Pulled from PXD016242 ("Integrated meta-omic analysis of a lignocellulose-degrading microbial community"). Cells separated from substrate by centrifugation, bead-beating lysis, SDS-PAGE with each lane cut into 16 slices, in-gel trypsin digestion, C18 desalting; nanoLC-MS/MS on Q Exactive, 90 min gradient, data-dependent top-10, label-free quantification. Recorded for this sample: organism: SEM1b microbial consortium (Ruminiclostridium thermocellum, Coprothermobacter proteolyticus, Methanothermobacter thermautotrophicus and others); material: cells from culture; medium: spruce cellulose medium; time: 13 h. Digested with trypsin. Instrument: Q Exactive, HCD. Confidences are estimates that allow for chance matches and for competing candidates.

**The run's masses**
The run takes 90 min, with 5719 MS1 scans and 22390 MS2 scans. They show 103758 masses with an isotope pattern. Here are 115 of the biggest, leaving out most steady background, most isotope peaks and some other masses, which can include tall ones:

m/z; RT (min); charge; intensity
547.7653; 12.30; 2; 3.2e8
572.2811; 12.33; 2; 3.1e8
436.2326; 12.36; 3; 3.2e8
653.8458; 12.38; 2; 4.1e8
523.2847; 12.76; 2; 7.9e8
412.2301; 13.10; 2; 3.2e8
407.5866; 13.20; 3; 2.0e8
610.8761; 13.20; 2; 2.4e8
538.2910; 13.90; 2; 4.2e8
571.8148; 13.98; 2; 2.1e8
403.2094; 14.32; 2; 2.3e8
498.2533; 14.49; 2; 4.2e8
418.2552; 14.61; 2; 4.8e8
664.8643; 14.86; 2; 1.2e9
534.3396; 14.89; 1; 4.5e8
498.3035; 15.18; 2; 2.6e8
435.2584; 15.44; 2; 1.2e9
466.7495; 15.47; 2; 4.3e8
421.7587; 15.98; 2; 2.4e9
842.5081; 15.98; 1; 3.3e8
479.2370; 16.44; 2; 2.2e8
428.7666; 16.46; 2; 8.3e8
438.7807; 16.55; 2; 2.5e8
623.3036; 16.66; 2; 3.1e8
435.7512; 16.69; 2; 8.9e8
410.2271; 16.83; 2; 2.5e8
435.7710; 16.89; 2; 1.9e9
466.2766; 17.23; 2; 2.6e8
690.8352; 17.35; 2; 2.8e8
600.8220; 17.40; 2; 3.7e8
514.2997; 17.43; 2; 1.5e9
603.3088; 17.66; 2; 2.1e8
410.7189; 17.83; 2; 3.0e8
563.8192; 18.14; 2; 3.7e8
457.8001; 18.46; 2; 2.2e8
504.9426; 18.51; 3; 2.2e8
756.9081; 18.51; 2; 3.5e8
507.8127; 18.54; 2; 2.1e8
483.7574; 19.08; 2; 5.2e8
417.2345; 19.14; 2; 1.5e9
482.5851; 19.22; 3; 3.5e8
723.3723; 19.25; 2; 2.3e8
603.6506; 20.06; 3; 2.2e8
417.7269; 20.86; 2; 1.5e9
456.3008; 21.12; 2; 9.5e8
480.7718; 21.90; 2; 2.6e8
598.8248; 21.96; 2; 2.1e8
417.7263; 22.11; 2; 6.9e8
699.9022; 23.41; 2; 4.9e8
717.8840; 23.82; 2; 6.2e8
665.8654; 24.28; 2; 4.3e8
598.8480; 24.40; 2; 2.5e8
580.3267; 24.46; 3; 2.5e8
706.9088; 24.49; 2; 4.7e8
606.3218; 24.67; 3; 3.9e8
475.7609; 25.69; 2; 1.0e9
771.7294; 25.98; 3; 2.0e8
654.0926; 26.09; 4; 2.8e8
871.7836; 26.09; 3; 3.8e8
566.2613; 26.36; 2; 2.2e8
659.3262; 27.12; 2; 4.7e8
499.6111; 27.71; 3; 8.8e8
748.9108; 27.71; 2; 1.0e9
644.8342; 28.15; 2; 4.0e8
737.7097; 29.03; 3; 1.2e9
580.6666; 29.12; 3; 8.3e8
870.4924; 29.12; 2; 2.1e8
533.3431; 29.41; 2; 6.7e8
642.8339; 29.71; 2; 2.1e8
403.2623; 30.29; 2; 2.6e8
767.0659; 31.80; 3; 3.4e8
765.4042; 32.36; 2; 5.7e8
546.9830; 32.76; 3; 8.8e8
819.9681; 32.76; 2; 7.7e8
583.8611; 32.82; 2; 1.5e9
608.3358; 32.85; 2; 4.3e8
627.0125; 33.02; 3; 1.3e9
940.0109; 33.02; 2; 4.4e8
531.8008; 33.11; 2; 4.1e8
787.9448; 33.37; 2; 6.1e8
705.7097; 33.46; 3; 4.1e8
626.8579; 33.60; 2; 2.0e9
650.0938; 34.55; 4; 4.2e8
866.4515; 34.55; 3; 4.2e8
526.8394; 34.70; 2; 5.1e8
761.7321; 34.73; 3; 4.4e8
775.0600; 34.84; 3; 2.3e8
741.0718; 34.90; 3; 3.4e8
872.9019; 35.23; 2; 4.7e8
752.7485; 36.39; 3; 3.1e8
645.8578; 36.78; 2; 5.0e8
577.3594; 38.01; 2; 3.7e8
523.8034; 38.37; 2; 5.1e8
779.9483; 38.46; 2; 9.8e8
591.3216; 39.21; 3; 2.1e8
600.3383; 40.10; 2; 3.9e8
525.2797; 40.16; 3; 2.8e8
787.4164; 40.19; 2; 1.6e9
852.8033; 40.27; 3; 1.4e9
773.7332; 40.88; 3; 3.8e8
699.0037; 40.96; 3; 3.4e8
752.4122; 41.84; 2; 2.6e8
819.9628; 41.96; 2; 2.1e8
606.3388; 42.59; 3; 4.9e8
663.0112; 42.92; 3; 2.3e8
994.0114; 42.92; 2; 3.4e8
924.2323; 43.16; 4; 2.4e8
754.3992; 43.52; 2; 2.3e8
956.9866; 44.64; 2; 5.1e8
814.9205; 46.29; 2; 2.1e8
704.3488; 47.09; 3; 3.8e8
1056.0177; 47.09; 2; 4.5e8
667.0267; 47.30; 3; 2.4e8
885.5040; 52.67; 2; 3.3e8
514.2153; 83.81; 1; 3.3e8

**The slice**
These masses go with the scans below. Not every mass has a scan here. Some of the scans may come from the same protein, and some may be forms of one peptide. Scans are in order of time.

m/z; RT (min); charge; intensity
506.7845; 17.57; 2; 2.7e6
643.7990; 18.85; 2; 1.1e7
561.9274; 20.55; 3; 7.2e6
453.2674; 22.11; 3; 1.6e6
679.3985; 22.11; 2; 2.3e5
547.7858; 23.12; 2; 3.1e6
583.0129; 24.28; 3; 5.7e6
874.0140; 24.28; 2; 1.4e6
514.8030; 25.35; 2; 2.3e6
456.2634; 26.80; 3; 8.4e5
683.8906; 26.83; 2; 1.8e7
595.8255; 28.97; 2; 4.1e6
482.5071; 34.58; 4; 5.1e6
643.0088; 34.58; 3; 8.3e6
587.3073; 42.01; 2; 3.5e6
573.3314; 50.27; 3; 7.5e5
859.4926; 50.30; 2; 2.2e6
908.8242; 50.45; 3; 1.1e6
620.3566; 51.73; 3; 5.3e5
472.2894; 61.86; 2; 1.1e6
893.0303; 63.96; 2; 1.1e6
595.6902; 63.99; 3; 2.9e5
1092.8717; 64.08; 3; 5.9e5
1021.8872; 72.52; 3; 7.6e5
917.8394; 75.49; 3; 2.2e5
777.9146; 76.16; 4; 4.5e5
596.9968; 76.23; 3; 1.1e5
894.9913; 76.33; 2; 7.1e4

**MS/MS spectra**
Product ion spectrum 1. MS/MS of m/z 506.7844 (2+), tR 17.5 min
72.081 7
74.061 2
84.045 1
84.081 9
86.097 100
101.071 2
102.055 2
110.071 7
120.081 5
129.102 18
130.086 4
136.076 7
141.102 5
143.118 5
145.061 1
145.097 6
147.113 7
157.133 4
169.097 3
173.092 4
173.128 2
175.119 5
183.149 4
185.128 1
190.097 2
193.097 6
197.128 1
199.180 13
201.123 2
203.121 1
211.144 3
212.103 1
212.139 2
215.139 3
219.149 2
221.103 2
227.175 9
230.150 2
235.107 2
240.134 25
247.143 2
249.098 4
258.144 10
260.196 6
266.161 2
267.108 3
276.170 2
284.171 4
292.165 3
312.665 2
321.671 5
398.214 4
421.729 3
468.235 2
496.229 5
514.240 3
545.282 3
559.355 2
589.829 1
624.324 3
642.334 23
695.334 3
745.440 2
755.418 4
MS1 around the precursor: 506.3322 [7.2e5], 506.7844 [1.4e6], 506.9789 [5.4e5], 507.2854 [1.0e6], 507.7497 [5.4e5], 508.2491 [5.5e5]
Assignments: y1 (147.113), y2 (284.171), y4 (398.214), y5 (545.282), y6 (642.334), y6^2 (321.671), y7 (755.418), b2 (145.061), b3 (258.144), y1-H2O (129.102), y1-NH3 (130.086), y2-H2O (266.161), b3-H2O (240.134), a3 (230.150), internal SI-CO (173.128), internal LP-CO (183.149), internal IL-CO (199.180), internal SI (201.123), internal LP (211.144), internal IL (227.175), internal PFGGH (496.229), imm. K-NH3 (84.081), imm. L/I (86.097), imm. H (110.071), imm. F (120.081)
Candidates, best first:
1. GSILPFGGHK, near certain, 99%

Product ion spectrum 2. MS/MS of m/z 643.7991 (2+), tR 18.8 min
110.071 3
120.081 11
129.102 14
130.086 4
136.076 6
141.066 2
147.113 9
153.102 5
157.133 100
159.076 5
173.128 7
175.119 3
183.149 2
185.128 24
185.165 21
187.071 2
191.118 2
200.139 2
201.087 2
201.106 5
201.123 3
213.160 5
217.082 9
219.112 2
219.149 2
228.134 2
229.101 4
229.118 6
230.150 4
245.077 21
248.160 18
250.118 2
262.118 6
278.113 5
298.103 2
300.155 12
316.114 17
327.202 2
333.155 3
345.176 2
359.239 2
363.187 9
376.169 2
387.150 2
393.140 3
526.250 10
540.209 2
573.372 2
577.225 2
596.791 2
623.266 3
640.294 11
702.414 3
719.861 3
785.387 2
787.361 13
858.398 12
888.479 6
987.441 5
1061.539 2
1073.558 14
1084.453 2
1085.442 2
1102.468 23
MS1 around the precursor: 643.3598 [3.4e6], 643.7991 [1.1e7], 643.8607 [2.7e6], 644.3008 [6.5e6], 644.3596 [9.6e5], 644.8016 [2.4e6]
Assignments: y1 (147.113), y2 (248.160), y7 (858.398), y8 (987.441), b2 (229.118), b3 (300.155), y1-H2O (129.102), y1-NH3 (130.086), y2-H2O (230.150), b7-CH4SO (787.361), a2 (201.123)
Candidates, best first:
1. LDAEM[+15.9949]M[+15.9949]KSTTK, toss-up, 55%
2. other, toss-up, 45%
Apparently also in the isolation window: LVGGAGEETIIAR, charge 2, m/z 643.36; its peaks: y1 (175.119), b2 (213.160), b4 (327.202), y3 (359.239), y5 (573.372), y6 (702.414), y8 (888.479), y11 (1073.558)

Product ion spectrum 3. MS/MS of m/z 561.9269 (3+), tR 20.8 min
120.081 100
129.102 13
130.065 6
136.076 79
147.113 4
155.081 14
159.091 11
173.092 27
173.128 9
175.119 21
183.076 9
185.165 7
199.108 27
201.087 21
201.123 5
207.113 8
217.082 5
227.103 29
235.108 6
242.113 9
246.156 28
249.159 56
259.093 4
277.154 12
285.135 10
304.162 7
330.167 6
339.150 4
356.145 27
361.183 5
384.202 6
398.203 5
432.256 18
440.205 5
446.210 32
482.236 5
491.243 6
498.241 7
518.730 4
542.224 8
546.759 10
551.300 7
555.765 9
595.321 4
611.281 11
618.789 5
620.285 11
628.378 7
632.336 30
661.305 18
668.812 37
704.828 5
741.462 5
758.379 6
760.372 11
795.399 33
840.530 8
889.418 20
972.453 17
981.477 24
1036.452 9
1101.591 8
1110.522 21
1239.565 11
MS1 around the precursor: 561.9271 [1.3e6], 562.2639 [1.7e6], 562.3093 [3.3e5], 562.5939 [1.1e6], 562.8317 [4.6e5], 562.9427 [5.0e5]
Assignments: -
Candidates, best first: unknown
Part of the spectrum fits: YIATSIM[+15.9949]EVYHDAR, charge 3, m/z 562.27; its peaks: y1 (175.119), y2 (246.156), b2 (277.154), y3 (361.183), y4 (498.241), y5 (661.305), y6 (760.372), y7 (889.418), y8 (1036.452)

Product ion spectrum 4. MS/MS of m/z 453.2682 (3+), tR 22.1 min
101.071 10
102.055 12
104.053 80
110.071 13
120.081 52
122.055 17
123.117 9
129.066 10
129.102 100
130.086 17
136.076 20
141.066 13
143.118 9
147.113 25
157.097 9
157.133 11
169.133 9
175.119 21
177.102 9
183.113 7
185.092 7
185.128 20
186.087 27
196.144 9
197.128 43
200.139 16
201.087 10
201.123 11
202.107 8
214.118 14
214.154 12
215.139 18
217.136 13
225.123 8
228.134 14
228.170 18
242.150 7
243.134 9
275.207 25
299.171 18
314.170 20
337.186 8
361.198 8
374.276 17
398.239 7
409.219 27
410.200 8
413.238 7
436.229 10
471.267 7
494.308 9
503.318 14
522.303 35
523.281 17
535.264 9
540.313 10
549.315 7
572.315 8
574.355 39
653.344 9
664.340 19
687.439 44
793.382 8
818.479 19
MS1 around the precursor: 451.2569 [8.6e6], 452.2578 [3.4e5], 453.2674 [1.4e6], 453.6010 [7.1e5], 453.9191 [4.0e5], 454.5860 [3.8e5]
Assignments: y1 (147.113), y2 (275.207), y3 (374.276), y4 (503.318), y5 (574.355), y6 (687.439), y7 (818.479), b2 (242.150), b5 (540.313), y1-H2O (129.102), y1-NH3 (130.086), b2-NH3 (225.123), b4-H2O (409.219), b4-NH3 (410.200), b5-H2O (522.303), b5-NH3 (523.281), b6-H2O (653.344), a1 (101.071), a2 (214.154), internal LAN (299.171), internal LAE (314.170), internal LAEV (413.238), imm. E (102.055), imm. M (104.053)
Candidates, best first:
1. QLANLMLAEVKK, near certain, 99%
Apparently also in the isolation window: IEDIFGGR, charge 2, m/z 453.74; its peaks: y1 (175.119), b2 (243.134), y4 (436.229), y5 (549.315), y6 (664.340), y7 (793.382)

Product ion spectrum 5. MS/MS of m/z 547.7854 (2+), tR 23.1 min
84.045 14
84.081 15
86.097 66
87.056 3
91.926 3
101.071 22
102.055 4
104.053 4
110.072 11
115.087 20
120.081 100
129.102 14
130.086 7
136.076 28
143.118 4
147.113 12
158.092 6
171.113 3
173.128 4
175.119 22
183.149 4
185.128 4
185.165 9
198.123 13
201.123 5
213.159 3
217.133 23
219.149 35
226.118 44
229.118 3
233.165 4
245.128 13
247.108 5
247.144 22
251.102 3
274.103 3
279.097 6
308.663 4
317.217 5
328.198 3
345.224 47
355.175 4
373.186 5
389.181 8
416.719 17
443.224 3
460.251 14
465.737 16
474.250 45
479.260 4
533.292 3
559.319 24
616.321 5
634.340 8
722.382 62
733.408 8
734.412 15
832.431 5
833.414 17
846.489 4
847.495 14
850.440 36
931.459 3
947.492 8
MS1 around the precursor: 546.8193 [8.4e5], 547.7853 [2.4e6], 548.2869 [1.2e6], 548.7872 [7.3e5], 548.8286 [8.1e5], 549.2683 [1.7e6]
Assignments: y1 (175.119), y3 (345.224), y4 (460.251), y5 (559.319), y6 (722.382), y7 (850.440), y8 (947.492), y8^2 (474.250), b2 (245.128), b3 (373.186), y1-NH3 (158.092), y3-NH3 (328.198), y4-NH3 (443.224), y7-H2O (832.431), y7-NH3 (833.414), y7-H2O^2 (416.719), y8-NH3^2 (465.737), b3-H2O (355.175), a2 (217.133), internal GL-CO (143.118), internal GL (171.113), internal PQ-CO (198.123), internal PQ (226.118), internal PQY (389.181), imm. Q-NH3 (84.045), imm. L/I (86.097), imm. Q (101.071), imm. F (120.081), imm. Y (136.076)
Candidates, best first:
1. FPQYVDGLR, near certain, 99%

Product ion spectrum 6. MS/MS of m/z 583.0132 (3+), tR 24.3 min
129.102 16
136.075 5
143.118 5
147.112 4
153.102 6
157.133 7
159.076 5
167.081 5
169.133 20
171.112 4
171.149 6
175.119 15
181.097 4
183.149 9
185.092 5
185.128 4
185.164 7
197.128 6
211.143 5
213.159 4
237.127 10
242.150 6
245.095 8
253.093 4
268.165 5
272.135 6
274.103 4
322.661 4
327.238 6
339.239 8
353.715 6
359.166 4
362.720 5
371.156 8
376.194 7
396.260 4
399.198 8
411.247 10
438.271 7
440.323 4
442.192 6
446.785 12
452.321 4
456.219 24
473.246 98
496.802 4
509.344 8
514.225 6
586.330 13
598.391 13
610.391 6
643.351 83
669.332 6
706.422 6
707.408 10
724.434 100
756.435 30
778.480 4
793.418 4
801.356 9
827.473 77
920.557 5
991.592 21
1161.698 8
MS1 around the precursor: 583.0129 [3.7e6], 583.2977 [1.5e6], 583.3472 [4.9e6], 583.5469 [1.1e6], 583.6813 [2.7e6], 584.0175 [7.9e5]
Assignments: y1 (175.119), y3 (376.194), y4 (473.246), y4^2 (237.127), y5 (586.330), y6 (643.351), y7 (756.435), y8 (827.473), b3 (339.239), b4 (452.321), b5 (509.344), b6 (610.391), b7 (724.434), b7^2 (362.720), b8^2 (411.247), b9 (920.557), b10 (991.592), b12 (1161.698), y2-NH3 (272.135), y3-NH3 (359.166), y4-NH3 (456.219), b7-H2O (706.422), b7-NH3 (707.408), b7-H2O^2 (353.715), internal LG-CO (143.118), internal AI-CO (157.133), internal GT (159.076), internal PS-H2O (167.081), internal PV-CO (169.133), internal LG (171.112), internal PI-CO (183.149), internal PS (185.092), internal AI (185.128), internal PV (197.128), internal PI (211.143), internal AIG (242.150), internal PVA (268.165), internal PVAIG (438.271)
Candidates, best first:
1. KPILGTNPVAIGIPSNR, near certain, 99%

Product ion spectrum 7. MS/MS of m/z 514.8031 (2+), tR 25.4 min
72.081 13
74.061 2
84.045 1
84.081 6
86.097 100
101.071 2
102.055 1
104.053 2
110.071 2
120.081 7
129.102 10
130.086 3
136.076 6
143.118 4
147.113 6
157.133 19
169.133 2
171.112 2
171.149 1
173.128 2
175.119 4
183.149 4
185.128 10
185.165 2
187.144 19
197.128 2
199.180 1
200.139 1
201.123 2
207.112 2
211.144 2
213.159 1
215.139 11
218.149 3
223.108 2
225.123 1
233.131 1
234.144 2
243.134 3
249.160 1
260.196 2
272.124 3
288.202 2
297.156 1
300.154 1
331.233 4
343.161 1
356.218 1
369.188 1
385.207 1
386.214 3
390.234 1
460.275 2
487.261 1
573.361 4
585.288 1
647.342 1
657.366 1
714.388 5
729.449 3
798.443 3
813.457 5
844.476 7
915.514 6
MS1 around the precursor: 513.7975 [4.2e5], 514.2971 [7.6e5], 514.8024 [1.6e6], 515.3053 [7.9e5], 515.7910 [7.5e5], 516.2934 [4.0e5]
Assignments: y1 (147.113), y2 (218.149), y3 (331.233), y4 (460.275), y5 (573.361), y7 (729.449), y8 (844.476), y9 (915.514), b2 (185.128), b3 (300.154), y1-H2O (129.102), y1-NH3 (130.086), y2-H2O (200.139), y2-NH3 (201.123), a2 (157.133), internal VL-CO (185.165), internal VL (213.159), internal LE-CO (215.139), internal LE-H2O (225.123), internal LE (243.134), internal DGV (272.124), internal ADGV (343.161), internal LEL (356.218), internal DGVL (385.207), imm. V (72.081), imm. E-H2O (84.045), imm. K-NH3 (84.081), imm. L/I (86.097), imm. E (102.055)
Candidates, best first:
1. IADGVLELAK, near certain, 99%

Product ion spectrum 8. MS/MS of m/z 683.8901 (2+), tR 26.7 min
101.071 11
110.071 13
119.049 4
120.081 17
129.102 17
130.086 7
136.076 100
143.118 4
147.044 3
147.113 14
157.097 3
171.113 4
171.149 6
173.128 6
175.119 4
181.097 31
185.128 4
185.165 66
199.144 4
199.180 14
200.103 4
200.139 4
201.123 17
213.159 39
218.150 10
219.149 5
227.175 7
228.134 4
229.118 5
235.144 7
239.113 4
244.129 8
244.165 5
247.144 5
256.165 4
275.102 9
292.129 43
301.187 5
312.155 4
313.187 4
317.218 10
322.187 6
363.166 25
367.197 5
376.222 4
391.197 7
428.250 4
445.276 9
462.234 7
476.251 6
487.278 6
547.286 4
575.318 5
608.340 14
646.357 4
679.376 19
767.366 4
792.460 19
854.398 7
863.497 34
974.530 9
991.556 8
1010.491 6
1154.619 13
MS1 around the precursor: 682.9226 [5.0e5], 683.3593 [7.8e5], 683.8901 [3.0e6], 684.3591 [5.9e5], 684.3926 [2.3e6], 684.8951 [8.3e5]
Assignments: y1 (147.113), y2 (218.150), y3 (317.218), y4 (445.276), y5 (608.340), y6 (679.376), y7 (792.460), y8 (863.497), y9 (991.556), y10 (1154.619), b2 (213.159), b3 (376.222), b5 (575.318), y1-H2O (129.102), y1-NH3 (130.086), y2-H2O (200.139), y2-NH3 (201.123), y4-NH3 (428.250), y9-NH3 (974.530), a2 (185.165), internal VA-CO (143.118), internal VA (171.113), internal AL (185.128), internal QA (200.103), internal QV (228.134), internal ALA (256.165), internal YQ (292.129), internal QAL (313.187), internal YQA (363.166), internal VYQ (391.197), internal VYQA (462.234), internal YQAL (476.251), imm. Q (101.071), imm. Y (136.076)
Candidates, best first:
1. IVYQALAYQVAK, near certain, 99%

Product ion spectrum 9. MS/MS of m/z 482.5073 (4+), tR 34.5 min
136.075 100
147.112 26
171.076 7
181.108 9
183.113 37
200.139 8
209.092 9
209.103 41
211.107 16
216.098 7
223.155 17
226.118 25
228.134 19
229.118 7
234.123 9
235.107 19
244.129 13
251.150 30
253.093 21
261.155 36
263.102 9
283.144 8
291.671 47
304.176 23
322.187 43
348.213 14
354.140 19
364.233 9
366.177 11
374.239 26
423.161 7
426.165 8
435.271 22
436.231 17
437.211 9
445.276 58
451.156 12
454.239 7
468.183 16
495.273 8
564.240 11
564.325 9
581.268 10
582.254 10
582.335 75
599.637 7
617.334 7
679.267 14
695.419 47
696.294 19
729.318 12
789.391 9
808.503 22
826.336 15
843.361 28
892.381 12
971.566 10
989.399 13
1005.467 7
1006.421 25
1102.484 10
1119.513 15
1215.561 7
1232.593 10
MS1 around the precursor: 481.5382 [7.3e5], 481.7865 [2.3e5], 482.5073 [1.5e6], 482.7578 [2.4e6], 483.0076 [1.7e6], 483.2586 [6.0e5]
Assignments: -
Candidates, best first: unknown

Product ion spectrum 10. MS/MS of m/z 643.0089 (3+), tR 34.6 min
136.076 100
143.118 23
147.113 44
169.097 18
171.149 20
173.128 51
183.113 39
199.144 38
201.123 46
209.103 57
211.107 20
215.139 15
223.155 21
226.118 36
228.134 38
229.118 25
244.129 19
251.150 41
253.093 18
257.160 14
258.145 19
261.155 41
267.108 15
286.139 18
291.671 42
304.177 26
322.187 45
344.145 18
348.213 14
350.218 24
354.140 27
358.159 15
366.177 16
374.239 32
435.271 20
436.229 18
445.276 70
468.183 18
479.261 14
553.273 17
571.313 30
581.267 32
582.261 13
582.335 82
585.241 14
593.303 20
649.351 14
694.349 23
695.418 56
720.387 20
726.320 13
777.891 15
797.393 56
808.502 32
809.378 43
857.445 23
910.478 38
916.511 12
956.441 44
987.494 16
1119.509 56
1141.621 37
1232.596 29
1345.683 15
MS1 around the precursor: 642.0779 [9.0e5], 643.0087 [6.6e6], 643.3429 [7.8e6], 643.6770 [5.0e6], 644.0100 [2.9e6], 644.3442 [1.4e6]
Assignments: -
Candidates, best first: no peptide assigned

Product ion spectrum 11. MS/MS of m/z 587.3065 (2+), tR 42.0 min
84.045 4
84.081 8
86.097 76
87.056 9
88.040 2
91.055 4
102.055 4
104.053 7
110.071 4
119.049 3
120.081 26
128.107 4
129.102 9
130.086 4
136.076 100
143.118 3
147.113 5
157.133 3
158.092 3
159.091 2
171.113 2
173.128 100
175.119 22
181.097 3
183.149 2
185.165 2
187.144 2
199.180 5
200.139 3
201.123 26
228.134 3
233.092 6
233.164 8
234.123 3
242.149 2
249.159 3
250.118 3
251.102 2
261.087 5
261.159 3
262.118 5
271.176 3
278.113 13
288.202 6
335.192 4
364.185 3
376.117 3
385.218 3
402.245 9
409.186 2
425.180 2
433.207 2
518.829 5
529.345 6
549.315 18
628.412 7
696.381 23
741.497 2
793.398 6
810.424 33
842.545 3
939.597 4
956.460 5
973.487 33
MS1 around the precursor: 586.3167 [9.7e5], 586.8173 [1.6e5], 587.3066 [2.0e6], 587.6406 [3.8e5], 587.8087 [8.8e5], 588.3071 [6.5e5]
Assignments: y1 (175.119), y2 (288.202), y3 (402.245), y4 (549.315), y5 (696.381), y6 (810.424), y7 (973.487), b2 (201.123), b3 (364.185), y1-NH3 (158.092), y2-NH3 (271.176), y3-NH3 (385.218), y6-NH3 (793.398), y7-NH3 (956.460), a2 (173.128), internal NL-CO (200.139), internal NL (228.134), internal NF-CO (234.123), internal YN-CO (250.118), internal NF (262.118), internal YN (278.113), internal NFF (409.186), internal YNF (425.180), imm. L/I (86.097), imm. N (87.056), imm. F (120.081), imm. Y (136.076)
Candidates, best first:
1. SLYNFFNLR, near certain, 99%

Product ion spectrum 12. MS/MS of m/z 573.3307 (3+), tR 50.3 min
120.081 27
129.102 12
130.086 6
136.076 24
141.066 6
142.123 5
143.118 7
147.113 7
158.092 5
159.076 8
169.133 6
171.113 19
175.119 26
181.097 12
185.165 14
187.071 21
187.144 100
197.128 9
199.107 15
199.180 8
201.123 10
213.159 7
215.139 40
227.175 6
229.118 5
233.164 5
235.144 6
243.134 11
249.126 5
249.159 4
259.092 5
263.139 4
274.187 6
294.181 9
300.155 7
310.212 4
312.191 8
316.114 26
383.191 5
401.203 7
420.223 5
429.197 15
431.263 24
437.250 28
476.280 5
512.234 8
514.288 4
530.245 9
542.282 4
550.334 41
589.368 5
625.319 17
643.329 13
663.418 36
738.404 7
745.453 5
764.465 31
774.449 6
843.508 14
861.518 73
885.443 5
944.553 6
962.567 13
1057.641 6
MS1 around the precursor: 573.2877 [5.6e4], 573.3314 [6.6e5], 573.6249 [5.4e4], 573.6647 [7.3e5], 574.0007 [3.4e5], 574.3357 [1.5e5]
Assignments: y1 (175.119), y2 (274.187), y3 (437.250), y4 (550.334), y5 (663.418), y6 (764.465), y7 (861.518), y7^2 (431.263), y8 (962.567), b2 (215.139), b4 (401.203), b5 (530.245), b6 (643.329), y1-NH3 (158.092), y3-NH3 (420.223), y7-H2O (843.508), y8-H2O (944.553), y9-H2O (1057.641), b2-H2O (197.128), b4-H2O (383.191), b5-H2O (512.234), b6-H2O (625.319), b7-H2O (738.404), a2 (187.144), internal LG-CO (143.118), internal GE-CO (159.076), internal LG (171.113), internal TP-H2O (181.097), internal GE (187.071), internal TP (199.107), internal LL-CO (199.180), internal LL (227.175), internal YV-CO (235.144), internal EL (243.134), internal EE (259.092), internal YV (263.139), internal LTP-H2O (294.181), internal LGE (300.155), internal LTP (312.191), internal GEE (316.114), internal LGEE (429.197), imm. Y (136.076)
Candidates, best first:
1. TLGEELLTPTLIYVR, near certain, 99%

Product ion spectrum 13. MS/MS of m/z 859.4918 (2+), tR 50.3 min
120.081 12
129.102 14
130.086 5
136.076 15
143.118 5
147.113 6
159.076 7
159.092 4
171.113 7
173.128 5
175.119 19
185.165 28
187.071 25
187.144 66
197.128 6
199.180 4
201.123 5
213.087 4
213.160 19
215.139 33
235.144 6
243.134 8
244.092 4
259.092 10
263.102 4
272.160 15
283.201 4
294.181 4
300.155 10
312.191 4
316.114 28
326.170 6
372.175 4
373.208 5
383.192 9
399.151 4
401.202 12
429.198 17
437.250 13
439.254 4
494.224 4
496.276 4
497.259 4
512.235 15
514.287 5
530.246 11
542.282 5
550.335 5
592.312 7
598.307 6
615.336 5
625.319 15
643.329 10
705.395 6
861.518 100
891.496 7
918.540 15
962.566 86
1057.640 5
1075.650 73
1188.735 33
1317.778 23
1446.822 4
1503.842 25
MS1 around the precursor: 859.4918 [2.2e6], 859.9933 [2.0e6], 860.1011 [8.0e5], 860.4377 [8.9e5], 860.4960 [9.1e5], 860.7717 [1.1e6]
Same neutral mass as scan 12, in a different charge state and at about the same time. Recurring here: that scan's b4, b5, b6, y1, y3, y4, y7 and y8.
Assignments: y1 (175.119), y3 (437.250), y4 (550.335), y7 (861.518), y8 (962.566), y9 (1075.650), y10 (1188.735), y11 (1317.778), y12 (1446.822), y13 (1503.842), b2 (215.139), b3 (272.160), b4 (401.202), b5 (530.246), b6 (643.329), y9-H2O (1057.640), b2-H2O (197.128), b4-H2O (383.192), b5-H2O (512.235), b6-H2O (625.319), a2 (187.144), a4 (373.208), a6 (615.336), internal LG-CO (143.118), internal GE-CO (159.076), internal LG (171.113), internal GE (187.071), internal EL (243.134), internal EE (259.092), internal LTP-H2O (294.181), internal LGE (300.155), internal LTP (312.191), internal GEE (316.114), internal EEL (372.175), internal LGEE (429.198), imm. Y (136.076)
Candidates, best first:
1. TLGEELLTPTLIYVR, near certain, 99%

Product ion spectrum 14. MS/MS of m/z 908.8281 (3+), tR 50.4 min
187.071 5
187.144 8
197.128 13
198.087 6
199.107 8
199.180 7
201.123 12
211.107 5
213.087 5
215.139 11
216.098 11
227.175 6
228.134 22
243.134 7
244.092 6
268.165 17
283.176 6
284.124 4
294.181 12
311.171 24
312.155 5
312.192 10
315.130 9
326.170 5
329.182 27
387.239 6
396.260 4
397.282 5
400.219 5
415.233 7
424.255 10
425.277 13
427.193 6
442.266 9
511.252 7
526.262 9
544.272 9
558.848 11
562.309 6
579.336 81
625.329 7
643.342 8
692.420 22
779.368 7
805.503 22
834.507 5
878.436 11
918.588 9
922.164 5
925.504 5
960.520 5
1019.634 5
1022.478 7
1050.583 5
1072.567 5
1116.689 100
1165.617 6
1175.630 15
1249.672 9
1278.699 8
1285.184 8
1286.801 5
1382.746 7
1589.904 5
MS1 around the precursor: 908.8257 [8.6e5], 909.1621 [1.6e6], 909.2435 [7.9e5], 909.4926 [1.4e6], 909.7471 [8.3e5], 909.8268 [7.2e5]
Assignments: y5 (579.336), y6 (692.420), y7 (805.503), y8 (918.588), y9 (1019.634), y10 (1116.689), y10^2 (558.848), y12 (1286.801), y15 (1589.904), b2 (201.123), b7 (544.272), b8 (643.342), b11 (1022.478), y5-NH3 (562.309), b7-H2O (526.262), b8-H2O (625.329), internal TL-CO (187.144), internal TL-H2O (197.128), internal TGG-H2O (198.087), internal PT (199.107), internal LL-CO (199.180), internal TL (215.139), internal TGG (216.098), internal LL (227.175), internal EI (243.134), internal GIP (268.165), internal IPT-H2O (294.181), internal IPT (312.192), internal GTAV (329.182), internal IPTL (425.277)
Candidates, best first:
1. VTGGGTAVYSEIESSGIPTLLIPGLHR, very likely, 90%

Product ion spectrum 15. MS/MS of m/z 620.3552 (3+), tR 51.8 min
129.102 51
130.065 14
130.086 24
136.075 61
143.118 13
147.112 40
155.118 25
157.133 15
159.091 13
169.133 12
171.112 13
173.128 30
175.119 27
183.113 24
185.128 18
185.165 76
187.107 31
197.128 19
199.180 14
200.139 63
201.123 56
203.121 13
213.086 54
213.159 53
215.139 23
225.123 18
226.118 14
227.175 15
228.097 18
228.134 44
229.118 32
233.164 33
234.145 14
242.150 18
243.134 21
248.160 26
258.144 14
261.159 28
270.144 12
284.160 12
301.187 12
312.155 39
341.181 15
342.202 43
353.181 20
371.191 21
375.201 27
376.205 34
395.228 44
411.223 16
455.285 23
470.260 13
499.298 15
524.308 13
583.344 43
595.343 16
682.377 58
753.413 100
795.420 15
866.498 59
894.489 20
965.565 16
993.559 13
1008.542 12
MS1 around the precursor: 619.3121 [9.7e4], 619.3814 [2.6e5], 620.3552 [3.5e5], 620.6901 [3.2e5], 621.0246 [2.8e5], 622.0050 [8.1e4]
Assignments: y1 (147.112), y2 (248.160), y3 (395.228), y5 (595.343), y6 (682.377), y7 (753.413), y8 (866.498), y9 (965.565), b2 (213.159), b3 (342.202), b4 (455.285), b5 (583.344), b7 (795.420), b8 (894.489), b9 (993.559), y1-H2O (129.102), y1-NH3 (130.086), y10-NH3^2 (524.308), a2 (185.165), internal PDV (312.155), internal ELQ-H2O (353.181), internal ELQ (371.191), internal PDVV (411.223), internal VELQ (470.260)
Candidates, best first:
1. IVELQPDVVIASSIFTK, near certain, 99%

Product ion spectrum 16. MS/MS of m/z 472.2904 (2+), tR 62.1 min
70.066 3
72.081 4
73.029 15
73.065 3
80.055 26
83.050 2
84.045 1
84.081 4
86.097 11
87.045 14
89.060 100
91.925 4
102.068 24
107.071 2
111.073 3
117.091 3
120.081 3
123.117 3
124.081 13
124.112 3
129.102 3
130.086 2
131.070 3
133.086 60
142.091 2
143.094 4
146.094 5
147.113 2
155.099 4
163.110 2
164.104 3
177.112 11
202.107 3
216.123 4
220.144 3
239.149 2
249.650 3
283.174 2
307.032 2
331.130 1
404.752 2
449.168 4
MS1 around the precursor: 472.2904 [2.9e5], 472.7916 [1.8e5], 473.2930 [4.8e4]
Assignments: -
Candidates, best first: unidentified

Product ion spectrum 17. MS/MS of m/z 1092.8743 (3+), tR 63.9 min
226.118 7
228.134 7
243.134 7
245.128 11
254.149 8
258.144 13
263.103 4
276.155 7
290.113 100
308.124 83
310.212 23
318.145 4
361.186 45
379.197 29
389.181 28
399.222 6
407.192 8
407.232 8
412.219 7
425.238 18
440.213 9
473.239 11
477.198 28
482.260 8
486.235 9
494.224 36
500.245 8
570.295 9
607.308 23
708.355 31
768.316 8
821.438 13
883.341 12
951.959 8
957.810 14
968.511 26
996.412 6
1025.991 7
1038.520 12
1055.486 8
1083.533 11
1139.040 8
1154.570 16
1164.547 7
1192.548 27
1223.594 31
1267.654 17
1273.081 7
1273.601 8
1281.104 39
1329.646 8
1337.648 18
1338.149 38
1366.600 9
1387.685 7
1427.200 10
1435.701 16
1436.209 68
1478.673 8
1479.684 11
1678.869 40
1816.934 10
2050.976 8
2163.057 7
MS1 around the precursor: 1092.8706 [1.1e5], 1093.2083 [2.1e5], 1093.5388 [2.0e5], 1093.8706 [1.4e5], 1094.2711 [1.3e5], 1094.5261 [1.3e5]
Assignments: -
Candidates, best first: none found

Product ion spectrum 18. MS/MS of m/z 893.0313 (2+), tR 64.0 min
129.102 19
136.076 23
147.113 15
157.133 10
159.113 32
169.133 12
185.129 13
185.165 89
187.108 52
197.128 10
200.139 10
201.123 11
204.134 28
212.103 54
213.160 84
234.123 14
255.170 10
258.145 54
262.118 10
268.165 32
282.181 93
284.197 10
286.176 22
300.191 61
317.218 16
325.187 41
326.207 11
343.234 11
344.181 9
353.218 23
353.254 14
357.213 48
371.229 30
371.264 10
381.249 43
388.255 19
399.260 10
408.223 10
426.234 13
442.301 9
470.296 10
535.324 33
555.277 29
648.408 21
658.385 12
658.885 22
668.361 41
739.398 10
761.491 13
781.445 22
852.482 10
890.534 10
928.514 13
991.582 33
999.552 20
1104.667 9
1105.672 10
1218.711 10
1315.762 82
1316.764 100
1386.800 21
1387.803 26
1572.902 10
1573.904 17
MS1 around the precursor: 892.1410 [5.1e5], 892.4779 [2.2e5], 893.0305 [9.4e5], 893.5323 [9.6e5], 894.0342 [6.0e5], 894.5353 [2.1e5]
Assignments: y1 (147.113), y2 (204.134), y3 (317.218), y4 (388.255), y5 (535.324), y6 (648.408), y7 (761.491), y8 (890.534), y9 (991.582), y10 (1104.667), y11 (1218.711), y12 (1315.762), y12^2 (658.385), y13 (1386.800), y15 (1572.902), b2 (213.160), b3 (300.191), b4 (399.260), b5 (470.296), y1-H2O (129.102), y2-NH3 (187.108), y4-NH3 (371.229), b3-H2O (282.181), b4-H2O (381.249), a2 (185.165), a4 (371.264), a5 (442.301), internal AL-CO (157.133), internal AL (185.129), internal PN (212.103), internal SVA (258.145), internal VAP (268.165), internal VSV (286.176), internal PNI (325.187), internal ITE (344.181), internal VSVA (357.213), internal PNIT (426.234), internal PNITE (555.277), internal PNITEI (668.361), y10+i (1105.672), y12+i (1316.764), y13+i (1387.803), y15+i (1573.904)
Candidates, best first:
1. IVSVAPNITEIIFALGK, near certain, 99%

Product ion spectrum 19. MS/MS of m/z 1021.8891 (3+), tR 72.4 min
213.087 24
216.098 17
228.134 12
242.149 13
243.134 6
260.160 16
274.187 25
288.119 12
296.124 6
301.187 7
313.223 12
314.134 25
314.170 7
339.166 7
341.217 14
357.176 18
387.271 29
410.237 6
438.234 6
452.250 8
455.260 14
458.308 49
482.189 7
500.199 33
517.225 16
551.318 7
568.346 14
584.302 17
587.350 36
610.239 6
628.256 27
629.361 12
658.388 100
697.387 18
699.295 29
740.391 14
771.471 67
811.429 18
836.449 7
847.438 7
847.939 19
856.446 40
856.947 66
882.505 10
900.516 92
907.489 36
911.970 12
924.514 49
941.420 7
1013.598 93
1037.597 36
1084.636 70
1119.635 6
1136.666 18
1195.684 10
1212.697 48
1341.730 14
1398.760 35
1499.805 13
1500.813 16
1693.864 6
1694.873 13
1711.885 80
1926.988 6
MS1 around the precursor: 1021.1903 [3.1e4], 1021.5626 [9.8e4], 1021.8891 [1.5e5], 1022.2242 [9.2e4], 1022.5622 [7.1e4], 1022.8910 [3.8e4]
Assignments: y2 (274.187), y3 (387.271), y4 (458.308), y5 (587.350), y6 (658.388), y7 (771.471), y8 (900.516), y9 (1013.598), y10 (1084.636), y11 (1212.697), y12 (1341.730), y13 (1398.760), y14 (1499.805), y16 (1711.885), y16^2 (856.446), y18 (1926.988), b3 (242.149), b4 (341.217), b5 (455.260), b6 (568.346), b7 (697.387), b8 (811.429), b9 (924.514), b10 (1037.597), b11 (1136.666), y8-H2O (882.505), y16-H2O (1693.864), y16-NH3 (1694.873), y16-H2O^2 (847.438), y16-NH3^2 (847.939), y17-NH3^2 (911.970), b5-NH3 (438.234), b6-NH3 (551.318), b9-NH3 (907.489), b11-NH3 (1119.635), a4 (313.223), internal PD (213.087), internal SQ (216.098), internal NI (228.134), internal IE (243.134), internal TGE (288.119), internal PDT-H2O (296.124), internal PDT (314.134), internal ALE (314.170), internal NIE-H2O (339.166), internal NIE (357.176), internal PDTGE (500.199), internal PDTGEQ (628.256), y16^2+i (856.947), y14+i (1500.813)
Candidates, best first:
1. ALGVNIENLIVSQPDTGEQALEIAEALVR with an M+1 precursor, near certain, 99%

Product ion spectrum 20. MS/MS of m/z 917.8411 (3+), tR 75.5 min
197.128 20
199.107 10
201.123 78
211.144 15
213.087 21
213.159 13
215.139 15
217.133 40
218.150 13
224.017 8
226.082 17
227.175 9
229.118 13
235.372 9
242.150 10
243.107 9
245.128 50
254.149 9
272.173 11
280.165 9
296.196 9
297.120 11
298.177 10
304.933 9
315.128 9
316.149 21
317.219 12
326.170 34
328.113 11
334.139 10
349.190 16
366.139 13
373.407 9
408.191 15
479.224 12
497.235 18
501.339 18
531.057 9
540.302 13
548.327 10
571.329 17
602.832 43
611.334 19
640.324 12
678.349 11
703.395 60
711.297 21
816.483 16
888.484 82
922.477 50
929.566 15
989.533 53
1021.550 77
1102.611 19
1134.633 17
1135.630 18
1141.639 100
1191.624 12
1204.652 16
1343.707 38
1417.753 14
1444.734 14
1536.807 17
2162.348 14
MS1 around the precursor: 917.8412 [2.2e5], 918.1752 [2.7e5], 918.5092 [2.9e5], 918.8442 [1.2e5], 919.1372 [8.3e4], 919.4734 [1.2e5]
Assignments: y2 (218.150), y3 (349.190), y6 (678.349), y8 (888.484), y9 (989.533), y10 (1102.611), y13 (1417.753), b3 (242.150), b9 (922.477), b10 (1021.550), b11 (1134.633), b12^2 (611.334), b15 (1536.807), y2-NH3 (201.123), internal PLS-H2O (280.165), internal PLS (298.177), internal LSD (316.149), internal DFA (334.139), internal PLSEI (540.302), b11+i (1135.630)
Candidates, best first:
1. LGAPLHDFAVISLSDILTPLSEIMAK, near certain, 99%

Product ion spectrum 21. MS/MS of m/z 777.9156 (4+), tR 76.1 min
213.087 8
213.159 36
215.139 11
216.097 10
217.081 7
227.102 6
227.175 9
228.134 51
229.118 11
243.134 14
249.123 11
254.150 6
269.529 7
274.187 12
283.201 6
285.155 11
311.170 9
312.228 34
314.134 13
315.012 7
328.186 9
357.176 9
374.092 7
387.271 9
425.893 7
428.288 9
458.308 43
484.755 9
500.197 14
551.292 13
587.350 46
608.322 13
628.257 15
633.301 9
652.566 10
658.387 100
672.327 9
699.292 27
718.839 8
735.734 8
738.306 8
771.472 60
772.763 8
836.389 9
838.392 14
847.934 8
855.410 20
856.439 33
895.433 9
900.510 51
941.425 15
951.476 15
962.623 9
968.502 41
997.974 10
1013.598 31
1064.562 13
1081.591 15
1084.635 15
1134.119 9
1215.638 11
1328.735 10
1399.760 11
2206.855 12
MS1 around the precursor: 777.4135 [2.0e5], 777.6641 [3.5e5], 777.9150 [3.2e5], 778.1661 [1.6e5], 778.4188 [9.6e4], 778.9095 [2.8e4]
Assignments: -
Candidates, best first: unidentified

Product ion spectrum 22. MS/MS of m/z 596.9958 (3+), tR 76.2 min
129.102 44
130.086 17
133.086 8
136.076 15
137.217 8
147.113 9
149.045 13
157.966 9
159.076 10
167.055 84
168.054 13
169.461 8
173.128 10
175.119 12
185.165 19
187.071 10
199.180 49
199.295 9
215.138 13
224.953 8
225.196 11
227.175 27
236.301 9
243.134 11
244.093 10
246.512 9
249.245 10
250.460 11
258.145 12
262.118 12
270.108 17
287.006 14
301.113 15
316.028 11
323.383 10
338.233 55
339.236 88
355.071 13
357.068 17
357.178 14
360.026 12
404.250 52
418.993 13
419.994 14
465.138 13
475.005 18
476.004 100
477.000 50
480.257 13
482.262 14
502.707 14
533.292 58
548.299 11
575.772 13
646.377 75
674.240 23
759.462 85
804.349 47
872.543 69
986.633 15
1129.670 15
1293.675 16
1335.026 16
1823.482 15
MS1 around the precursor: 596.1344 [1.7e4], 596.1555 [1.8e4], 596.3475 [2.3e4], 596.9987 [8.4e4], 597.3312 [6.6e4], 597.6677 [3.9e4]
Assignments: y1 (147.113), y4 (404.250), y5 (533.292), y6 (646.377), y7 (759.462), y8 (872.543), b2 (187.071), b3 (301.113), b7 (804.349), y1-H2O (129.102), y1-NH3 (130.086), y5-H2O^2 (258.145), b6-NH3 (674.240), a2 (159.076), internal DQL (357.178)
Candidates, best first:
1. ADNFDQLILLIESAVK, near certain, 99%

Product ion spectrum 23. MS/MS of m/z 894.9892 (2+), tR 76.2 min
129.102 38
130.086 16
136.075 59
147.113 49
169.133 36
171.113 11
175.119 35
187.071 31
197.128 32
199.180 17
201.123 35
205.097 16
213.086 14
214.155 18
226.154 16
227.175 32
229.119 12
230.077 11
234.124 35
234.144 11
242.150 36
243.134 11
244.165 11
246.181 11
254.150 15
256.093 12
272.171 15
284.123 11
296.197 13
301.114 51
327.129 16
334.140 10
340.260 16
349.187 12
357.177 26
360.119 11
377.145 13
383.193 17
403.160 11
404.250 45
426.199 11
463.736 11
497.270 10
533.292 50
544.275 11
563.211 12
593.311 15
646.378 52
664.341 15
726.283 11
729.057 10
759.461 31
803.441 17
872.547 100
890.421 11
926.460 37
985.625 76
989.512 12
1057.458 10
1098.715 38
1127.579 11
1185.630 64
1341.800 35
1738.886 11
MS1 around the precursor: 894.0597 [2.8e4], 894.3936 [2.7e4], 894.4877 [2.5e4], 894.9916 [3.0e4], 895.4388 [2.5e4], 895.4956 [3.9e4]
Same neutral mass as scan 22, in a different charge state and at about the same time. Recurring here: scan 22's b2, b3, y1, y4, y5, y6, y7 and y8.
Assignments: y1 (147.113), y2 (246.181), y4 (404.250), y5 (533.292), y6 (646.378), y7 (759.461), y8 (872.547), y9 (985.625), y10 (1098.715), y12 (1341.800), b2 (187.071), b3 (301.114), b5 (563.211), y1-H2O (129.102), y1-NH3 (130.086), internal LIL (340.260), internal DQL (357.177), internal DNF (377.145)
Candidates, best first:
1. ADNFDQLILLIESAVK, near certain, 99%

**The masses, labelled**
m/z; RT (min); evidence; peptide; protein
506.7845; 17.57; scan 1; GSILPFGGHK; comC
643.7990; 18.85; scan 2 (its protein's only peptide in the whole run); LDAEM[+15.9949]M[+15.9949]KSTTK (uncertain); Anti-sigma F factor antagonist (A3DBN0), if the peptide is right (rests on one peptide)
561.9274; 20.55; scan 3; unassigned; -
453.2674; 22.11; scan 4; QLANLMLAEVKK; thyX
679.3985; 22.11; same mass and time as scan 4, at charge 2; QLANLMLAEVKK; thyX
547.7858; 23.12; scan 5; FPQYVDGLR; comC
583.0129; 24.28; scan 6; KPILGTNPVAIGIPSNR; comC
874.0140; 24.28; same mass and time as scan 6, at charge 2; KPILGTNPVAIGIPSNR; comC
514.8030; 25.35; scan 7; IADGVLELAK; Periplasmic binding protein (A3DG96)
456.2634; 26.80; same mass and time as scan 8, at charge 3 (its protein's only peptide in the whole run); IVYQALAYQVAK; buk (rests on one peptide)
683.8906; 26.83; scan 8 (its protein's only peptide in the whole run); IVYQALAYQVAK; buk (rests on one peptide)
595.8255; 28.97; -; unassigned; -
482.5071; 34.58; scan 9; unassigned; -
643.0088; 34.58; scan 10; unassigned; -
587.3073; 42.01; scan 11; SLYNFFNLR; thyX
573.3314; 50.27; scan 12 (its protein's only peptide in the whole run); TLGEELLTPTLIYVR; purM (rests on one peptide)
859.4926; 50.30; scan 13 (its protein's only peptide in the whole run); TLGEELLTPTLIYVR; purM (rests on one peptide)
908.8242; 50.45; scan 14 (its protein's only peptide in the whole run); VTGGGTAVYSEIESSGIPTLLIPGLHR; MTH_1441 (rests on one peptide)
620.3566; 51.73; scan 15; IVELQPDVVIASSIFTK; Periplasmic binding protein (A3DG96)
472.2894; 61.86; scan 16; unassigned; -
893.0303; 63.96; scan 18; IVSVAPNITEIIFALGK; Periplasmic binding protein (A3DG96)
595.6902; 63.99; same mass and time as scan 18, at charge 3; IVSVAPNITEIIFALGK; Periplasmic binding protein (A3DG96)
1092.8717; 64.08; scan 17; unassigned; -
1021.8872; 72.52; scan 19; ALGVNIENLIVSQPDTGEQALEIAEALVR with an M+1 precursor; recA
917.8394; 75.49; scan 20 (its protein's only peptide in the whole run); LGAPLHDFAVISLSDILTPLSEIMAK; cbiH (rests on one peptide)
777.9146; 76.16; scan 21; unassigned; -
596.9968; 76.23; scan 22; ADNFDQLILLIESAVK; Stage 0 sporulation protein A homolog (A3DF81)
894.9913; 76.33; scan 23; ADNFDQLILLIESAVK; Stage 0 sporulation protein A homolog (A3DF81)

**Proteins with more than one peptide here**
- Scans 1, 5 and 6: 3 peptides of L-sulfolactate dehydrogenase (comC, O27273, Methanothermobacter thermautotrophicus). These scans cover residues 49-57, 151-167 and 216-225 of its 341 residues.
- Scans 4 and 11: 2 peptides of Flavin-dependent thymidylate synthase (thyX, F4LRF6, Tepidanaerobacter acetatoxydans). These scans cover residues 323-331 and 342-353 of its 386 residues.
- Scans 7, 15 and 18: 3 peptides of Periplasmic binding protein (Cthe_1754, A3DG96, Acetivibrio thermocellus). These scans cover residues 69-85, 119-135 and 301-310 of its 318 residues.